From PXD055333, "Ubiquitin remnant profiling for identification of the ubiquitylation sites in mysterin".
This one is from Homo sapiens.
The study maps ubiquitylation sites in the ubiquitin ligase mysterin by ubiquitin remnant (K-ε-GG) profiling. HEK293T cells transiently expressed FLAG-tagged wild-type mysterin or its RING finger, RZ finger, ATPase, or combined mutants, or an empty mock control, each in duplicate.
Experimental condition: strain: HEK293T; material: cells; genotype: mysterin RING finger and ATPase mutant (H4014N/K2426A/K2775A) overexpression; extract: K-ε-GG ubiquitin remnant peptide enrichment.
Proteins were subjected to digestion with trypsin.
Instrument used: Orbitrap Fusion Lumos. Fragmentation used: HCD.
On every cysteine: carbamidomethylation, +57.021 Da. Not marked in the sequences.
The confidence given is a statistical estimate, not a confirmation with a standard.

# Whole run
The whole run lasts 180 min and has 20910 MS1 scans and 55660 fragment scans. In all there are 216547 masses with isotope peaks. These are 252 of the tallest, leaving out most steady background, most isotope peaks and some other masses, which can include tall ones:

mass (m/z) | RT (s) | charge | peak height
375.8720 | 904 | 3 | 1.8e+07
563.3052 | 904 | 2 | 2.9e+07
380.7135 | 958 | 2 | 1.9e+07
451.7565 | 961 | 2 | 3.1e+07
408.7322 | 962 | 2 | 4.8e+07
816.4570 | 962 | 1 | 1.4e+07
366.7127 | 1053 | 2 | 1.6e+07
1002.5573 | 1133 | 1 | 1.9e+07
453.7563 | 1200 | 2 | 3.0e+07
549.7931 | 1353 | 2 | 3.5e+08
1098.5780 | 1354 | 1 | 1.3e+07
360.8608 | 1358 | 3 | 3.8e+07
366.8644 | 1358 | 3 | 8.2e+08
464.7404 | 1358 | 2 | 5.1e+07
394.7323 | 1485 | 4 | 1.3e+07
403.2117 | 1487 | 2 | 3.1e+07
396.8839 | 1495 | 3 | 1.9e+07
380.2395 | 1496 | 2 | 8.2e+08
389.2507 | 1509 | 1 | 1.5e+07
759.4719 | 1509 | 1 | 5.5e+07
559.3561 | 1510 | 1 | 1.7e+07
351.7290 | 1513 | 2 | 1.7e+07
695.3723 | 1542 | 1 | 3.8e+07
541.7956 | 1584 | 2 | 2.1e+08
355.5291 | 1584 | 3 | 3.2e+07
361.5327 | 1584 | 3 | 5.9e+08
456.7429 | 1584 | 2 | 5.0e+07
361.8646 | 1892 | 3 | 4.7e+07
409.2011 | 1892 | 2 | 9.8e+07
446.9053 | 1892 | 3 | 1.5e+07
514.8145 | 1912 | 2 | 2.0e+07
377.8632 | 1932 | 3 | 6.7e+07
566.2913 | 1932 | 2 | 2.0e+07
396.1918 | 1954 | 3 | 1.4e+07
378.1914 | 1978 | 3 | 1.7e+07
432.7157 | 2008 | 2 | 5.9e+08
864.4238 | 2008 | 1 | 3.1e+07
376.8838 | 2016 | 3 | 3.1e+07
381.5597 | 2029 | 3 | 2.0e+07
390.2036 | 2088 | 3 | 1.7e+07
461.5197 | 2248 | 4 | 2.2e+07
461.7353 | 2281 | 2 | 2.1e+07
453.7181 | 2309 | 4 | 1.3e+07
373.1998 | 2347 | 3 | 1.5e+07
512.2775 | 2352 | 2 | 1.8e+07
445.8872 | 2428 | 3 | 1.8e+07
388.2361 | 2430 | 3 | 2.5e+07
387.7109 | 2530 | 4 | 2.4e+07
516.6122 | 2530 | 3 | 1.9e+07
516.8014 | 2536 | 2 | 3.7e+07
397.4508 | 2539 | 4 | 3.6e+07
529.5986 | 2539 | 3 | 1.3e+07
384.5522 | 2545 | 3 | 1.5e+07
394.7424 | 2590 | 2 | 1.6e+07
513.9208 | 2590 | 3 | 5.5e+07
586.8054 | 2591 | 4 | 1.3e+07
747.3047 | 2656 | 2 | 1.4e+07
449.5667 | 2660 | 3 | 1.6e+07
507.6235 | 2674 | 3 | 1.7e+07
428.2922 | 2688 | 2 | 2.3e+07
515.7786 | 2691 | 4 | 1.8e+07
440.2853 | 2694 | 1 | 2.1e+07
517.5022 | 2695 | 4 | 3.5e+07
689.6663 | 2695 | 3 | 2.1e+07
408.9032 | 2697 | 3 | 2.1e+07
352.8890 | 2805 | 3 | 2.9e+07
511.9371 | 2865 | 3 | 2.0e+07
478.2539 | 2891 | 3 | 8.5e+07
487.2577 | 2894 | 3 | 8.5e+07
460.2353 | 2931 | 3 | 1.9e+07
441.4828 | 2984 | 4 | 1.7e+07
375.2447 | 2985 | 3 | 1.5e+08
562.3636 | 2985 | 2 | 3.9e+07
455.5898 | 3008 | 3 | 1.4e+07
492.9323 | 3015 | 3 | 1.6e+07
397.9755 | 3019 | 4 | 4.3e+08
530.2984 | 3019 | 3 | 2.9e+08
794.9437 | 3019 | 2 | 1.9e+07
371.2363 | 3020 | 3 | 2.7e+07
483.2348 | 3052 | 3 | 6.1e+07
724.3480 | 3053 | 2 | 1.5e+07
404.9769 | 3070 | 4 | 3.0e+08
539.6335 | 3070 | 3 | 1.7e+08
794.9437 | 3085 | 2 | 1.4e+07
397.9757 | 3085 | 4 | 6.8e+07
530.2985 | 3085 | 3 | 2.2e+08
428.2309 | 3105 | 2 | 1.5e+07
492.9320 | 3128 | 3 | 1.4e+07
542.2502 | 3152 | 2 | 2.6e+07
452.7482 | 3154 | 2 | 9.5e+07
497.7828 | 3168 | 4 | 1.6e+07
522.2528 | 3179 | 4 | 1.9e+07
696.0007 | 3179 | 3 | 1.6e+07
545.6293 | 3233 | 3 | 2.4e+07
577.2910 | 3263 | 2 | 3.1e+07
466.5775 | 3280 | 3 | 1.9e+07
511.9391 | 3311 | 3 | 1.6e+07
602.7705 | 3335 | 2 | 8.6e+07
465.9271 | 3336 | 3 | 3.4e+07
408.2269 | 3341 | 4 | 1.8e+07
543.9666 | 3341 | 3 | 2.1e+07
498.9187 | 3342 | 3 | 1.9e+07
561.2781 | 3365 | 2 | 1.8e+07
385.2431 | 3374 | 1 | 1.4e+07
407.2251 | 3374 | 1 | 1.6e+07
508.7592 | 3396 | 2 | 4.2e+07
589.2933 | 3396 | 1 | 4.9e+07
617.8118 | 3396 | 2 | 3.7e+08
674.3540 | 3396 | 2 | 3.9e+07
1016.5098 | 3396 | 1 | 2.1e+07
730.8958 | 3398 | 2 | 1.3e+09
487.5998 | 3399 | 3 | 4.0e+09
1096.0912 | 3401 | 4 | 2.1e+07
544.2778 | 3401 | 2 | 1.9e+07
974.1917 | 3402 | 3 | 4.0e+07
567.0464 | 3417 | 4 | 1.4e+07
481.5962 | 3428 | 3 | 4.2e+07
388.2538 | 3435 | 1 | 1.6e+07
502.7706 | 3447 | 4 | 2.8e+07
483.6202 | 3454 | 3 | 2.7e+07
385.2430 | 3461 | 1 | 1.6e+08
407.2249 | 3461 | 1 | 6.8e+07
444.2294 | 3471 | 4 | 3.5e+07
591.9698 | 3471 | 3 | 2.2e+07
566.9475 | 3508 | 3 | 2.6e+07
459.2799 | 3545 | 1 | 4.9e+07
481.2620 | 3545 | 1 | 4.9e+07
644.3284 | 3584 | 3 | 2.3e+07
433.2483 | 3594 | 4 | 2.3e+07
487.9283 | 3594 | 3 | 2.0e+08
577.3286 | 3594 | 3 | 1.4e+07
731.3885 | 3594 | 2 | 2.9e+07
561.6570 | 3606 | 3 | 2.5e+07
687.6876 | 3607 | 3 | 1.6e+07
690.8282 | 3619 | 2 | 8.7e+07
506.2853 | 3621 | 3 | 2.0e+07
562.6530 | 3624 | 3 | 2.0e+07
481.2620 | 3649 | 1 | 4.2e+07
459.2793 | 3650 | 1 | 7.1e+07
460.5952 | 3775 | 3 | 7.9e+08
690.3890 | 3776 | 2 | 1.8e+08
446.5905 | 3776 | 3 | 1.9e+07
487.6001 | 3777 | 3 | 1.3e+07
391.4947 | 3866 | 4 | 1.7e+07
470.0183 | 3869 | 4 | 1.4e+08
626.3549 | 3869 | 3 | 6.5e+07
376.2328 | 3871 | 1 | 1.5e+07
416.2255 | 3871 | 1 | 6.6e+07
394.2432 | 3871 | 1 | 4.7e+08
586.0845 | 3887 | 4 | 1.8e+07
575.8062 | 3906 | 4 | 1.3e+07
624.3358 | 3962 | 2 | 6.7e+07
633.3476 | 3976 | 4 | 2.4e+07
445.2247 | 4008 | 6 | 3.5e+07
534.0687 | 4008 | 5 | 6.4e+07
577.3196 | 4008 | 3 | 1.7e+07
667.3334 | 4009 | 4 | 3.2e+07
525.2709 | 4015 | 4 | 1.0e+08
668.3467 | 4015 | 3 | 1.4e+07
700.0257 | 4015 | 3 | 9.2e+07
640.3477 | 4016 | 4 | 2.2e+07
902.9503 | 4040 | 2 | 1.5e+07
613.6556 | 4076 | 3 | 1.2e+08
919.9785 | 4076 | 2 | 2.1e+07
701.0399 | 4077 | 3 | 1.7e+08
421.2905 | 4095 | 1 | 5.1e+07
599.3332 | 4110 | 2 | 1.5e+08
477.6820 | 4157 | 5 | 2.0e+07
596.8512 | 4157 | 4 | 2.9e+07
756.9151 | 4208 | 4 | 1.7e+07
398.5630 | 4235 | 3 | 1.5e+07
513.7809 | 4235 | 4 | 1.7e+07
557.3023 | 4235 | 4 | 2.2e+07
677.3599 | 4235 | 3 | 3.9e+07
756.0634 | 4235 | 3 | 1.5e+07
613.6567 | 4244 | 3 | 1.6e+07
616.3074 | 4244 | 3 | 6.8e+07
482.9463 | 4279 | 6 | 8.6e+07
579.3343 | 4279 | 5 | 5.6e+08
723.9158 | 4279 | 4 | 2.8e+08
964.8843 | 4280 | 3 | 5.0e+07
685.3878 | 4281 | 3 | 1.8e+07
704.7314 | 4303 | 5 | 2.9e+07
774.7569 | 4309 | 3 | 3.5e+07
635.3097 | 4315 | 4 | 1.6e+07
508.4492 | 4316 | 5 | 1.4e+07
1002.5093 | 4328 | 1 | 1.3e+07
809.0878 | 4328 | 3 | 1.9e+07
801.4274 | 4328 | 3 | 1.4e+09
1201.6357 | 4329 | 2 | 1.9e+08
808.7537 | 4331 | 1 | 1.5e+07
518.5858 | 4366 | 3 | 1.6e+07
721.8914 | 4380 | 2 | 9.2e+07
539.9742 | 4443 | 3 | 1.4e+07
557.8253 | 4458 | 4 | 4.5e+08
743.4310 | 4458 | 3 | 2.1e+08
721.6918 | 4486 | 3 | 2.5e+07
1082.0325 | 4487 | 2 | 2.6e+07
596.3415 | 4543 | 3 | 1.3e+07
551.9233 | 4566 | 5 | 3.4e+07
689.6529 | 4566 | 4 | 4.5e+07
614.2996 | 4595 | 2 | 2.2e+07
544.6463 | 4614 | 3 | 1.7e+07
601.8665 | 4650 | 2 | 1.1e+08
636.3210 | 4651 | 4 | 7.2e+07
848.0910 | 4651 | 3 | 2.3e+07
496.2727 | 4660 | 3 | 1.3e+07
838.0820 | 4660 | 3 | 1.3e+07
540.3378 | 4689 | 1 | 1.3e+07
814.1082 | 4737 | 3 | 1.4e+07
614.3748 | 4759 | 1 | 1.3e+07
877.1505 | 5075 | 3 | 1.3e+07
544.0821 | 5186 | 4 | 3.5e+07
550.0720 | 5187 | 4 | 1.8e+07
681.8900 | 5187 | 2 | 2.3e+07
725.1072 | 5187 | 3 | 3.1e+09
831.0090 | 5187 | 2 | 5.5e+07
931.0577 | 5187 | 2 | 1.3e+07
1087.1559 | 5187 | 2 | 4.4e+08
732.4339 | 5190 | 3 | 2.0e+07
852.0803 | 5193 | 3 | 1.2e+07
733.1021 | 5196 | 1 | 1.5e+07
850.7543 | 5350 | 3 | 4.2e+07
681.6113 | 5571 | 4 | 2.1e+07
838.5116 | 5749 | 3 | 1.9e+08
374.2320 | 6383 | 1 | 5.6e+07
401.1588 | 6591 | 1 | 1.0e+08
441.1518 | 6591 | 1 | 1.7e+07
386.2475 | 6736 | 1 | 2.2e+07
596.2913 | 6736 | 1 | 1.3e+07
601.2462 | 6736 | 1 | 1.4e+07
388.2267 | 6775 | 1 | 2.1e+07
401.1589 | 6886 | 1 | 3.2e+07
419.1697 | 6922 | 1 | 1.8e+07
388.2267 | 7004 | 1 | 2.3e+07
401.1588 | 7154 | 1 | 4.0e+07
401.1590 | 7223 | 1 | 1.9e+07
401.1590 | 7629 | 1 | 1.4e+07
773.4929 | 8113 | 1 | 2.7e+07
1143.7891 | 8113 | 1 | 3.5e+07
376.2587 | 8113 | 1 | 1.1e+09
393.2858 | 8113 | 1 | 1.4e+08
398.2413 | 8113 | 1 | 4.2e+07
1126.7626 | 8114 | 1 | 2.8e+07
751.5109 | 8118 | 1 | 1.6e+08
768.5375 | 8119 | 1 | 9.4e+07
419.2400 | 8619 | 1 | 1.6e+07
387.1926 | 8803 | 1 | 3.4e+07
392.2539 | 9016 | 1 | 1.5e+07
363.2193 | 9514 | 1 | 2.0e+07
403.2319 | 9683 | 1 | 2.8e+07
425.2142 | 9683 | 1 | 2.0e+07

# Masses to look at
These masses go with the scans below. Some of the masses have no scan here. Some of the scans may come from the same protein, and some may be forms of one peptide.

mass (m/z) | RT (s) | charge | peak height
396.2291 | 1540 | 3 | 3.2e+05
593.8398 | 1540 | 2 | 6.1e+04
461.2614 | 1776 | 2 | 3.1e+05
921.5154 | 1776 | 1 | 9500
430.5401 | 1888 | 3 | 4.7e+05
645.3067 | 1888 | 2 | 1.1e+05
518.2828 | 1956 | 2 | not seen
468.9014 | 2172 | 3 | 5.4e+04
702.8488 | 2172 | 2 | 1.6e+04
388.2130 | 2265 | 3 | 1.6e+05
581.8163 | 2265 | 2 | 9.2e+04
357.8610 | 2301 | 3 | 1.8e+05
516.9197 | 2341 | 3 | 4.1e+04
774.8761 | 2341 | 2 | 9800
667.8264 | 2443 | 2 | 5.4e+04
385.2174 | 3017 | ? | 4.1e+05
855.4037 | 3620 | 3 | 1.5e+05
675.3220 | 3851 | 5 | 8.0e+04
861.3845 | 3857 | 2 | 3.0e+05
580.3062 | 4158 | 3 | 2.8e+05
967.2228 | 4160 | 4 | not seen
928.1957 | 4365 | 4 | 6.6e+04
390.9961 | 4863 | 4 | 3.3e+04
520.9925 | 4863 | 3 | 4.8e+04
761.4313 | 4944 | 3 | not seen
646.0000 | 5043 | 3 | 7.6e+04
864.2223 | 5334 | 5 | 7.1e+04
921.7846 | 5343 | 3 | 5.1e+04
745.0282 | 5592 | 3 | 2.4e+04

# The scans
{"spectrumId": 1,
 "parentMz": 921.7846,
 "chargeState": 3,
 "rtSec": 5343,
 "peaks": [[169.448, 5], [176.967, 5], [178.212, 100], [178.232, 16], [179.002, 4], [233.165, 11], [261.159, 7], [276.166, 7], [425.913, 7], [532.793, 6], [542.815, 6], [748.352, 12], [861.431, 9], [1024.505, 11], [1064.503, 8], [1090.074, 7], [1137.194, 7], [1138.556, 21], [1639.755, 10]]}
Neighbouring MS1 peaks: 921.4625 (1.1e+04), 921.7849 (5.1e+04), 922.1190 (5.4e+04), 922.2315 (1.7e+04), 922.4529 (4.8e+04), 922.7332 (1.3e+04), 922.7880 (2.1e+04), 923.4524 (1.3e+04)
Putative peptide: LFTFQFNNLGNTDINYIK(gg)DDTR [90%]
From: Ubiquitin carboxyl-terminal hydrolase 15 (USP15, Q9Y4E8)
Assigned peaks:
a(2)	233.165
b(2)	261.159
y(2)	276.166
y(5)	748.352
y(6)	861.431
y(7)	1024.505
y(8)	1138.556

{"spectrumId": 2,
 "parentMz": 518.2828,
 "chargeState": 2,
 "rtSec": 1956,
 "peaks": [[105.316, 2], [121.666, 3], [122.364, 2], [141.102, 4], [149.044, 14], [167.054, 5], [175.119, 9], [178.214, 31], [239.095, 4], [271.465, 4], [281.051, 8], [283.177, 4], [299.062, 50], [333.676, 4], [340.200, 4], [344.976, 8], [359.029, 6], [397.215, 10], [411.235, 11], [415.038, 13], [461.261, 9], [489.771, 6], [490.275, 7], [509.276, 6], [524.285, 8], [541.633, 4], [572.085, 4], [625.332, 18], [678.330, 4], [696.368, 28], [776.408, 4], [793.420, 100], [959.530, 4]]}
Putative peptide: K(gg)PATSYVR [99%]
From: Large ribosomal subunit protein eL28 (RPL28, P46779)
Assigned peaks:
y(1)	175.119
b(2)	340.200
y(7)(2+)	397.215
b(3)	411.235
parent-H2O(2+)	509.276
y(4)	524.285
y(5)	625.332
y(6)	696.368
y(7)	793.420

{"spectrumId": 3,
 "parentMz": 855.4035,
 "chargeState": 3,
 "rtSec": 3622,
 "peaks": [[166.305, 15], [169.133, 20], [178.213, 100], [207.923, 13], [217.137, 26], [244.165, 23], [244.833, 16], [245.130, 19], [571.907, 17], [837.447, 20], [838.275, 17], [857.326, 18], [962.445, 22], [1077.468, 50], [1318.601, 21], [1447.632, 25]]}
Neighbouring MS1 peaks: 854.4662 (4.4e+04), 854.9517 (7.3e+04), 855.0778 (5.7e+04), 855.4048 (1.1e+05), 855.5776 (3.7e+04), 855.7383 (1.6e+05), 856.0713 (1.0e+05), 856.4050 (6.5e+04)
Putative peptide: LMTQMAQAK(gg)EQLDTSNESAEPK [90%]
From: Tripartite motif-containing protein 44 (TRIM44, Q96DX7)
Assigned peaks:
a(2)	217.137
y(2)	244.165
b(2)	245.130
y(9)	962.445
y(10)	1077.468
y(12)	1318.601
y(13)	1447.632

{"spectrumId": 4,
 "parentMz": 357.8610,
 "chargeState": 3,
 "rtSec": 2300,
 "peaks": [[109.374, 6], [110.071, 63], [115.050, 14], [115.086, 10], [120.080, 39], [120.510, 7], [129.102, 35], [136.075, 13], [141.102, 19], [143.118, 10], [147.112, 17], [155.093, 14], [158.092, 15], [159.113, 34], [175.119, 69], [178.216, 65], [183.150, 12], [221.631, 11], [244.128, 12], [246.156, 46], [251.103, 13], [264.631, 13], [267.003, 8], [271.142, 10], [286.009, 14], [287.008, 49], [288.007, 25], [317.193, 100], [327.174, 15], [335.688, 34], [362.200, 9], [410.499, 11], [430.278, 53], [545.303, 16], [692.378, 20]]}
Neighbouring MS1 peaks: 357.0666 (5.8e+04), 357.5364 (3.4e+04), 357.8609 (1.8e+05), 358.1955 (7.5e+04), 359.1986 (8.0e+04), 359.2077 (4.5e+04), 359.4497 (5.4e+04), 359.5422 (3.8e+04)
Putative peptide: HK(gg)FDLAAR [99%]
From: Probable E3 ubiquitin-protein ligase HERC1 (HERC1, Q15751)
Assigned peaks:
imm H	110.071
imm F	120.080
y(1)-NH3	158.092
y(1)	175.119
y(2)	246.156
y(3)	317.193
y(4)	430.278
y(5)	545.303
y(6)	692.378

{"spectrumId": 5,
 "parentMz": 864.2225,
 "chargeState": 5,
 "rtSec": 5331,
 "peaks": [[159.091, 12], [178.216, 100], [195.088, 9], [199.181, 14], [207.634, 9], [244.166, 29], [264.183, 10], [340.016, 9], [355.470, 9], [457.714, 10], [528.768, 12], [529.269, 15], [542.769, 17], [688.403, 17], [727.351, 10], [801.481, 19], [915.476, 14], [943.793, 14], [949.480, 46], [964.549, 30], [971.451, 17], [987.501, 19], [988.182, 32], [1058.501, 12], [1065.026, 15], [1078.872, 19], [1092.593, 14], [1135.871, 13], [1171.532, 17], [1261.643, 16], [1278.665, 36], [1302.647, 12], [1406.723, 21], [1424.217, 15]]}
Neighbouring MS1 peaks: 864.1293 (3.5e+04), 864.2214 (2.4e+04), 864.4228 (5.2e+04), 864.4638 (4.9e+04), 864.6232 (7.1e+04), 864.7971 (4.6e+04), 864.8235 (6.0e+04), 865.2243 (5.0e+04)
Putative peptide: GHQK(gg)EGYGLSWNPNLSGHLLSASDDHTICLWDISAVPK [90%]
From: Histone-binding protein RBBP4 (RBBP4, Q09028)
Assigned peaks:
imm W	159.091
b(2)	195.088
y(2)	244.166
b(7)(2+)	457.714
b(9)(2+)	542.769
b(12)-H2O(2+)	727.351
y(8)	915.476
y(26)(3+)	949.480
b(8)	971.451
y(27)(3+)	987.501
b(10)	1171.532
y(23)(2+)	1261.643

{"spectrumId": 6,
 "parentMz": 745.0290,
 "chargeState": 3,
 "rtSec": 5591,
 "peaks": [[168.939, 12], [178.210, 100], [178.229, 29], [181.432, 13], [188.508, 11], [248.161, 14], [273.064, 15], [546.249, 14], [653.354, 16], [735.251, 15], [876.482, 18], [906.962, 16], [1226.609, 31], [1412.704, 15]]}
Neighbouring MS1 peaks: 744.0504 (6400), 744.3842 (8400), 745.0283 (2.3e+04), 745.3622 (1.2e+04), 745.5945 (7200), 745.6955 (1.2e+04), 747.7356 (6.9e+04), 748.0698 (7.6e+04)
Putative peptide: ASDFSLEASVAEMK(gg)EYITK [90%]
From: Kinetochore-associated protein DSN1 homolog (DSN1, Q9H410)
Assigned peaks:
y(2)	248.161
y(5)	653.354
y(15)(2+)	906.962
y(9)	1226.609
y(11)	1412.704

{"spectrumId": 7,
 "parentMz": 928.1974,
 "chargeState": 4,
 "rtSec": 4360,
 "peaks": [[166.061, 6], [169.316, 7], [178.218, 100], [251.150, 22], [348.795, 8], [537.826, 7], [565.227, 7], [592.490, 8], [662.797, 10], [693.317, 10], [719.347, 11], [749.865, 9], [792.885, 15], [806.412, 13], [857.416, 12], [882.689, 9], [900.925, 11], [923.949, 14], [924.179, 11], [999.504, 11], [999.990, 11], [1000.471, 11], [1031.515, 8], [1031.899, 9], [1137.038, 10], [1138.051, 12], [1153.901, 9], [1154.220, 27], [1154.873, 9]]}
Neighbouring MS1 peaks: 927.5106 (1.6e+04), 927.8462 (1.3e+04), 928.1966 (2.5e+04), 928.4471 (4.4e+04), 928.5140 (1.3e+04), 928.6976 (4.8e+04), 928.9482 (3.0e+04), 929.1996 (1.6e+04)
Putative peptide: LHSFESHK(gg)DEIFQVQWSPHNETILASSGTDR [60%]
From: Histone-binding protein RBBP4 (RBBP4, Q09028), if the peptide is right
Assigned peaks:
b(2)	251.150
b(10)(2+)	662.797
y(7)	693.317
b(11)(2+)	719.347
b(12)(2+)	792.885
y(8)	806.412
parent-NH3(4+)	923.949
y(18)(2+)	999.504
y(20)(2+)	1137.038
y(29)(3+)	1153.901

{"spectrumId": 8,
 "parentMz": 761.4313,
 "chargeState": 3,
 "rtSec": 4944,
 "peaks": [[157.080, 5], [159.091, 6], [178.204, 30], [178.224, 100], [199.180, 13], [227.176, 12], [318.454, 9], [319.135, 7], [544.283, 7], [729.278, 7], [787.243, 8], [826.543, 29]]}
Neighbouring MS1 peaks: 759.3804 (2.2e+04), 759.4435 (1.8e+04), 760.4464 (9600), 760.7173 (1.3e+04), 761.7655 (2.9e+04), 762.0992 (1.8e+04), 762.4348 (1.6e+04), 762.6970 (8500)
Putative peptide: LLLETCQNELK(gg)PGSVLLLK [60%]
From: Homologous recombination OB-fold protein (HROB, Q8N3J3), if the peptide is right
Assigned peaks:
a(2)	199.180
b(2)	227.176
y(8)	826.543

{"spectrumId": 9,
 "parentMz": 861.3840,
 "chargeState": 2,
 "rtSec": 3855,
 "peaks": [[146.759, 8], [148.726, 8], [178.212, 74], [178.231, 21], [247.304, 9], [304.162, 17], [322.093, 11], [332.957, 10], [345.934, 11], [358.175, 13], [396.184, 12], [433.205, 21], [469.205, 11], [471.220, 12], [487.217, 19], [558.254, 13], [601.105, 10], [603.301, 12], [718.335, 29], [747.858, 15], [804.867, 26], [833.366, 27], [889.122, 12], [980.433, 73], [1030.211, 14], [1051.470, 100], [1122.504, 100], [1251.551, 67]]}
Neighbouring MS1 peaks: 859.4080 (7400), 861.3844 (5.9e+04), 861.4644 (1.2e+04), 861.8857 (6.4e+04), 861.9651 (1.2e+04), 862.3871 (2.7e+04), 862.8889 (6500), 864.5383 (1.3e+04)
Putative peptide: (ac)-ADK(gg)EAAFDDAVEER [99%]
From: Histone-binding protein RBBP4 (RBBP4, Q09028)
Assigned peaks:
y(2)	304.162
internal DK(gg)	358.175
y(3)	433.205
internal DK(gg)E-H2O	469.205
b(3)	471.220
internal DK(gg)E	487.217
internal DK(gg)EA	558.254
y(6)	718.335
y(13)(2+)	804.867
y(7)	833.366
y(8)	980.433
y(9)	1051.470
y(10)	1122.504
y(11)	1251.551

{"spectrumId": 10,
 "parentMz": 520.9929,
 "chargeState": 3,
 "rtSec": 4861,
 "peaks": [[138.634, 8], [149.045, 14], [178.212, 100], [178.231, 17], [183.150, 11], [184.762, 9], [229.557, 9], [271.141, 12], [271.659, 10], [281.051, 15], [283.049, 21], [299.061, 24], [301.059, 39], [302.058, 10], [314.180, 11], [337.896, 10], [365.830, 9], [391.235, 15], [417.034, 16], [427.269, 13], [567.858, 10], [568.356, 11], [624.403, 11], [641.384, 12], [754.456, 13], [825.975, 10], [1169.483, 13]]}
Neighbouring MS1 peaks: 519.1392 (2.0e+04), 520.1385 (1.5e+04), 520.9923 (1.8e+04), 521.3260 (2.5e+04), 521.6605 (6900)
Putative peptide: AK(gg)LPLGLLLHPFK [90%]
From: Protein transport protein Sec24A (SEC24A, O95486)
Assigned peaks:
b(2)	314.180
y(3)	391.235
b(3)	427.269
y(10)(2+)	567.858
y(10)(2+) isotope	568.356
y(11)(2+)	624.403
y(5)	641.384
y(6)	754.456

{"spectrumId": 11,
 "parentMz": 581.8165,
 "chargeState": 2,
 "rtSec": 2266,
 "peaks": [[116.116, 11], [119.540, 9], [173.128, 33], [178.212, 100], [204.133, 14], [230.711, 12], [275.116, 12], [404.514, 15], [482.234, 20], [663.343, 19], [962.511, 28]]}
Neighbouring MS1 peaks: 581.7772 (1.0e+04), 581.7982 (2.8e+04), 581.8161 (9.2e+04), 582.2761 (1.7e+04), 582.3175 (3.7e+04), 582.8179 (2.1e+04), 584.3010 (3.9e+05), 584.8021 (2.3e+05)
Putative peptide: SIGK(gg)TMVQGK [90%]
From: Probable E3 ubiquitin-protein ligase HERC1 (HERC1, Q15751)
Assigned peaks:
a(2)	173.128
y(2)	204.133
y(6)	663.343
y(8)	962.511

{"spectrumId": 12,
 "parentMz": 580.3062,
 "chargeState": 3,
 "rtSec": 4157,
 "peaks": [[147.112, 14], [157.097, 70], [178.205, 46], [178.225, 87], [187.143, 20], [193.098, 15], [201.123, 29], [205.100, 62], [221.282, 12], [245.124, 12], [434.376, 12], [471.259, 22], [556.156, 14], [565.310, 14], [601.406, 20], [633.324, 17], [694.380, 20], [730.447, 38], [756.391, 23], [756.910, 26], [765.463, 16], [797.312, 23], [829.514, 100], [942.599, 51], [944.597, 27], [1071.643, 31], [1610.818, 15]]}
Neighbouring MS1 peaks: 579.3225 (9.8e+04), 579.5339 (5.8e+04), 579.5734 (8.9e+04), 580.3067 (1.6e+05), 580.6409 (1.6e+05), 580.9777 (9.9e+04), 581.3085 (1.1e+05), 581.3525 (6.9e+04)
Putative peptide: TMGYSQEIVEK(gg)VIK [85%]
From: NEDD4-binding protein 1 (N4BP1, O75113)
Assigned peaks:
y(1)	147.112
a(2)	205.100
internal VEK(gg)	471.259
y(4)	601.406
y(5)	730.447
b(7)	797.312
y(6)	829.514
y(7)	942.599
y(8)	1071.643

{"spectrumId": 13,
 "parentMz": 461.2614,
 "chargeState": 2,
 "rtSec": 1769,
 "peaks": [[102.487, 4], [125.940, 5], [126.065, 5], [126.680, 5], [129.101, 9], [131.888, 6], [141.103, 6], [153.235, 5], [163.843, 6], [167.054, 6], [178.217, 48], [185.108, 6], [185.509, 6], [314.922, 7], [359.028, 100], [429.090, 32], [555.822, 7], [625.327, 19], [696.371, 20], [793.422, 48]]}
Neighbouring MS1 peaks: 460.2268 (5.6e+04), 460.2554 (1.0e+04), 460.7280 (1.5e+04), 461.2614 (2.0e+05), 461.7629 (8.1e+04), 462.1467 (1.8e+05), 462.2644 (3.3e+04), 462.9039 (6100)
Against scan 2, the neutral mass is about 114.04 Da lighter. Shared peaks include that scan's y(5), y(6) and y(7).
Putative peptide: KPATSYVR [90%]
From: Large ribosomal subunit protein eL28 (RPL28, P46779)
Assigned peaks:
y(5)	625.327
y(6)	696.371
y(7)	793.422

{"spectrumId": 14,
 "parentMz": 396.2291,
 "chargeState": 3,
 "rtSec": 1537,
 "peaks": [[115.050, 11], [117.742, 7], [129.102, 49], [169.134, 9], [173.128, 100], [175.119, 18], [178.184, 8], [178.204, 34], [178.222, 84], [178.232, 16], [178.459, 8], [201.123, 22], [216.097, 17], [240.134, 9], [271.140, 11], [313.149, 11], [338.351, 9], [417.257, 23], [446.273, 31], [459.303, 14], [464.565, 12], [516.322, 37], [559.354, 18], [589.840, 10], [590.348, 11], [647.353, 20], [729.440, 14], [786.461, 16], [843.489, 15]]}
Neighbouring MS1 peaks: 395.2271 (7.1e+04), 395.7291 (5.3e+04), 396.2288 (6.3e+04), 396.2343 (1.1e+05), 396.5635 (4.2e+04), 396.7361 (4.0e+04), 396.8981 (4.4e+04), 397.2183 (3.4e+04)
Putative peptide: SQKPVMVK(gg)R [99%]
From: Large ribosomal subunit protein eL28 (RPL28, P46779)
Assigned peaks:
y(1)	175.119
b(2)	216.097
y(2)	417.257
y(3)	516.322
y(6)	843.489

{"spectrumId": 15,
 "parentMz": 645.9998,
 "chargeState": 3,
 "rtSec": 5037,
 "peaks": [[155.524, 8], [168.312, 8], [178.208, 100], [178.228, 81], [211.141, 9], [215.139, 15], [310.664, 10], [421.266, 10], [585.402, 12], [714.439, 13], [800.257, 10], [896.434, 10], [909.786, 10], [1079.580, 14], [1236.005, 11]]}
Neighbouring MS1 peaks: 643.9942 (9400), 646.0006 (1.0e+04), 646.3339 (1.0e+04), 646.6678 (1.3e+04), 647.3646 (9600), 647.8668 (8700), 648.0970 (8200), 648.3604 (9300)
Putative peptide: EIDAEGK(gg)YMAEALLLR [60%]
From: Mitochondrial import receptor subunit TOM70 (TOMM70, O94826), if the peptide is right
Assigned peaks:
a(2)	215.139
y(5)	585.402
y(6)	714.439
y(9)	1079.580

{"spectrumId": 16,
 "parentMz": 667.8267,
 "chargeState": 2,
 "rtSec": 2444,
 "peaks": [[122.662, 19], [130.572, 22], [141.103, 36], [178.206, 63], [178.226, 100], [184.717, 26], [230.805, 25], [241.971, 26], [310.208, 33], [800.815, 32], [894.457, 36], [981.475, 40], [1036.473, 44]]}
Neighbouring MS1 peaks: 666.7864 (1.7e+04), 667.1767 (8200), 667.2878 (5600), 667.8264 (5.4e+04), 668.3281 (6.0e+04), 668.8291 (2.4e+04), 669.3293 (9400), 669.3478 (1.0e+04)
Putative peptide: (pyro)-QK(gg)SFQTGTNAR [60%]
From: Protein transport protein Sec24A (SEC24A, O95486), if the peptide is right
Assigned peaks:
y(8)	894.457
y(9)	981.475

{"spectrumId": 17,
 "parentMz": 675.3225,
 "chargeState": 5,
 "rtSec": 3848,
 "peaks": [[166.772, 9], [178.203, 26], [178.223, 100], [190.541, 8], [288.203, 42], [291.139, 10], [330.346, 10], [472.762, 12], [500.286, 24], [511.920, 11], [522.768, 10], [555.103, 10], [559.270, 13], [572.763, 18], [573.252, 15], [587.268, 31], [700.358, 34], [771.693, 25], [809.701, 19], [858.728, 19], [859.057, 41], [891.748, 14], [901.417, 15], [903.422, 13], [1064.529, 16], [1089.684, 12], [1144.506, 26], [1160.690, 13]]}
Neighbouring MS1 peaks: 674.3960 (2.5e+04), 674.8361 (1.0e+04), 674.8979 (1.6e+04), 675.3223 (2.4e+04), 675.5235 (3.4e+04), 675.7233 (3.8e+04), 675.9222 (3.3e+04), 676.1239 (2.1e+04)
Putative peptide: TPSSDVLVFDYTK(gg)HPSKPDPSGECNPDLR [70%]; or TPSSDVLVFDYTKHPSK(gg)PDPSGECNPDLR [20%]
The peaks do not settle the modification site.
From: Histone-binding protein RBBP4 (RBBP4, Q09028)
Assigned peaks (first sequence):
y(2)	288.203
y(4)	500.286
a(6)	559.270
y(10)(2+)	572.763
b(6)	587.268
b(7)	700.358
y(20)(3+)	809.701
y(21)(3+)	858.728
y(21)(3+) isotope	859.057
y(22)(3+)	891.748
y(16)(2+)	903.422
y(10)	1144.506

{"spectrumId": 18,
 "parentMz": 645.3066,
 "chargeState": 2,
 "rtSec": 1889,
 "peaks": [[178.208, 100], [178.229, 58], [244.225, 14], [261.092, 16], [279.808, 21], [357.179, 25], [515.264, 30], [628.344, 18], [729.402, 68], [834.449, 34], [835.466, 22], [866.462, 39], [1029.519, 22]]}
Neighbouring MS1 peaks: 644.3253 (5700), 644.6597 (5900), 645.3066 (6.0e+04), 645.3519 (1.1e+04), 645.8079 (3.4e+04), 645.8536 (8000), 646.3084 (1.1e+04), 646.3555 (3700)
Putative peptide: MEYHTK(gg)NPR [99%]
From: Huntingtin-interacting protein 1 (HIP1, O00291)
Assigned peaks:
b(2)	261.092
y(7)(2+)	515.264
y(4)	628.344
y(5)	729.402
y(6)	866.462
y(7)	1029.519

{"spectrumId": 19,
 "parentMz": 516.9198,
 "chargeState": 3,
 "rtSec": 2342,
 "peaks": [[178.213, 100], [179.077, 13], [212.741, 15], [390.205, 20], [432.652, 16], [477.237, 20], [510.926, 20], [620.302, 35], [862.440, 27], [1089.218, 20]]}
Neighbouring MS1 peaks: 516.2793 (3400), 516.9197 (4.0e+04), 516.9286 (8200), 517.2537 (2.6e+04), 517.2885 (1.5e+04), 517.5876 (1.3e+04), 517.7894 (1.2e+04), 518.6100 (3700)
Putative peptide: AQLENMK(gg)TESQR [90%]
From: Huntingtin-interacting protein 1 (HIP1, O00291)
Assigned peaks:
y(3)	390.205
y(5)	620.302
y(6)	862.440

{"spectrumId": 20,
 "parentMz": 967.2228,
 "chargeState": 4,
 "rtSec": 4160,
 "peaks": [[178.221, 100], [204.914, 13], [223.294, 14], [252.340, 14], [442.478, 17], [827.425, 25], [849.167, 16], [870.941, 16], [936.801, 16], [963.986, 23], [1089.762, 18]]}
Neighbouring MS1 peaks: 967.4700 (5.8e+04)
Putative peptide: LHSFESHK(gg)DEIFQVQWSPHNETILASSGTDRR [60%]
From: Histone-binding protein RBBP4 (RBBP4, Q09028), if the peptide is right
Assigned peaks:
y(15)(2+)	827.425
y(16)(2+)	870.941
y(17)(2+)	963.986

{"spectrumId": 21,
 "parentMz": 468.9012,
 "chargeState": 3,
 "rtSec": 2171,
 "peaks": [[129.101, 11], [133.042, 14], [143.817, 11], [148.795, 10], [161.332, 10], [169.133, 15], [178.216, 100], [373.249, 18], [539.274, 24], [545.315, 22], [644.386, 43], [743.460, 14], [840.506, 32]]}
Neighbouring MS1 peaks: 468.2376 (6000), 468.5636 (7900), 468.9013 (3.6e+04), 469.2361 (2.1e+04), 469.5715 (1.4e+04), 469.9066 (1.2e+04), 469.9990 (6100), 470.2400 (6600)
Putative peptide: ESTSCPVVQK(gg)R [90%]
From: Nucleolar protein 11 (NOL11, Q9H8H0)
Assigned peaks:
imm C(cam)	133.042
y(3)	545.315
y(4)	644.386
y(5)	743.460
y(6)	840.506

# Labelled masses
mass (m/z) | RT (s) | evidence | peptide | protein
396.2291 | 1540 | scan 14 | SQKPVMVK(gg)R | RPL28
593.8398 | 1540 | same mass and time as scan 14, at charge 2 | SQKPVMVK(gg)R | RPL28
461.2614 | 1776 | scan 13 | KPATSYVR | RPL28
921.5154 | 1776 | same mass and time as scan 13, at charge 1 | KPATSYVR | RPL28
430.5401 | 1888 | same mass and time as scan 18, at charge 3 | MEYHTK(gg)NPR | HIP1
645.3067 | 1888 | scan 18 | MEYHTK(gg)NPR | HIP1
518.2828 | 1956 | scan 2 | K(gg)PATSYVR | RPL28
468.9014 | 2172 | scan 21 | ESTSCPVVQK(gg)R | NOL11
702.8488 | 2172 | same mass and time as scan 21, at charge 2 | ESTSCPVVQK(gg)R | NOL11
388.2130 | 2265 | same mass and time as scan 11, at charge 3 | SIGK(gg)TMVQGK | HERC1
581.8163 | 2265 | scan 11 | SIGK(gg)TMVQGK | HERC1
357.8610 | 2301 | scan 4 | HK(gg)FDLAAR | HERC1
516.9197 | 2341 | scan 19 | AQLENMK(gg)TESQR | HIP1
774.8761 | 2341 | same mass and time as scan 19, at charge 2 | AQLENMK(gg)TESQR | HIP1
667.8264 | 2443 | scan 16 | (pyro)-QK(gg)SFQTGTNAR (uncertain) | SEC24A, if the peptide is right
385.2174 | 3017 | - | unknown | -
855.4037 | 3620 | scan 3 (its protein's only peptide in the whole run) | LMTQMAQAK(gg)EQLDTSNESAEPK | TRIM44 (rests on one peptide)
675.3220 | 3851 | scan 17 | TPSSDVLVFDYTK(gg)HPSKPDPSGECNPDLR (site uncertain) | RBBP4
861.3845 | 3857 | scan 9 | (ac)-ADK(gg)EAAFDDAVEER | RBBP4
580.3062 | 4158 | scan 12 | TMGYSQEIVEK(gg)VIK | N4BP1
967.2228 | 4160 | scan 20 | LHSFESHK(gg)DEIFQVQWSPHNETILASSGTDRR (uncertain) | RBBP4, if the peptide is right
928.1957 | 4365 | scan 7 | LHSFESHK(gg)DEIFQVQWSPHNETILASSGTDR (uncertain) | RBBP4, if the peptide is right
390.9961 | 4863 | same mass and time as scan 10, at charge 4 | AK(gg)LPLGLLLHPFK | SEC24A
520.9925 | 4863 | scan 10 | AK(gg)LPLGLLLHPFK | SEC24A
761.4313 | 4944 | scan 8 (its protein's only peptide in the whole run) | LLLETCQNELK(gg)PGSVLLLK (uncertain) | HROB, if the peptide is right (rests on one peptide)
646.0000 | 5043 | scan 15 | EIDAEGK(gg)YMAEALLLR (uncertain) | TOMM70, if the peptide is right
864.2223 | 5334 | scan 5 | GHQK(gg)EGYGLSWNPNLSGHLLSASDDHTICLWDISAVPK | RBBP4
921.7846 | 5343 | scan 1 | LFTFQFNNLGNTDINYIK(gg)DDTR | USP15
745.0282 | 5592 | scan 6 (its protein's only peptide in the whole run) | ASDFSLEASVAEMK(gg)EYITK | DSN1 (rests on one peptide)

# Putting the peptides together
- Scans 2, 13 and 14: 2 peptides of Large ribosomal subunit protein eL28 (RPL28, P46779). These scans cover residues 72-79 and 120-128 of its 137 residues.
- Scans 4 and 11: 2 peptides of Probable E3 ubiquitin-protein ligase HERC1 (HERC1, Q15751). These scans cover residues 2880-2887 and 4459-4468 of its 4861 residues.
- Scans 5, 9 and 17: 3 peptides of Histone-binding protein RBBP4 (RBBP4, Q09028). These scans cover residues 2-15, 144-172 and 175-212 of its 425 residues. Scans 7 and 20 may belong here too.
- Scans 18 and 19: 2 peptides of Huntingtin-interacting protein 1 (HIP1, O00291). These scans cover residues 150-158 and 389-400 of its 1037 residues.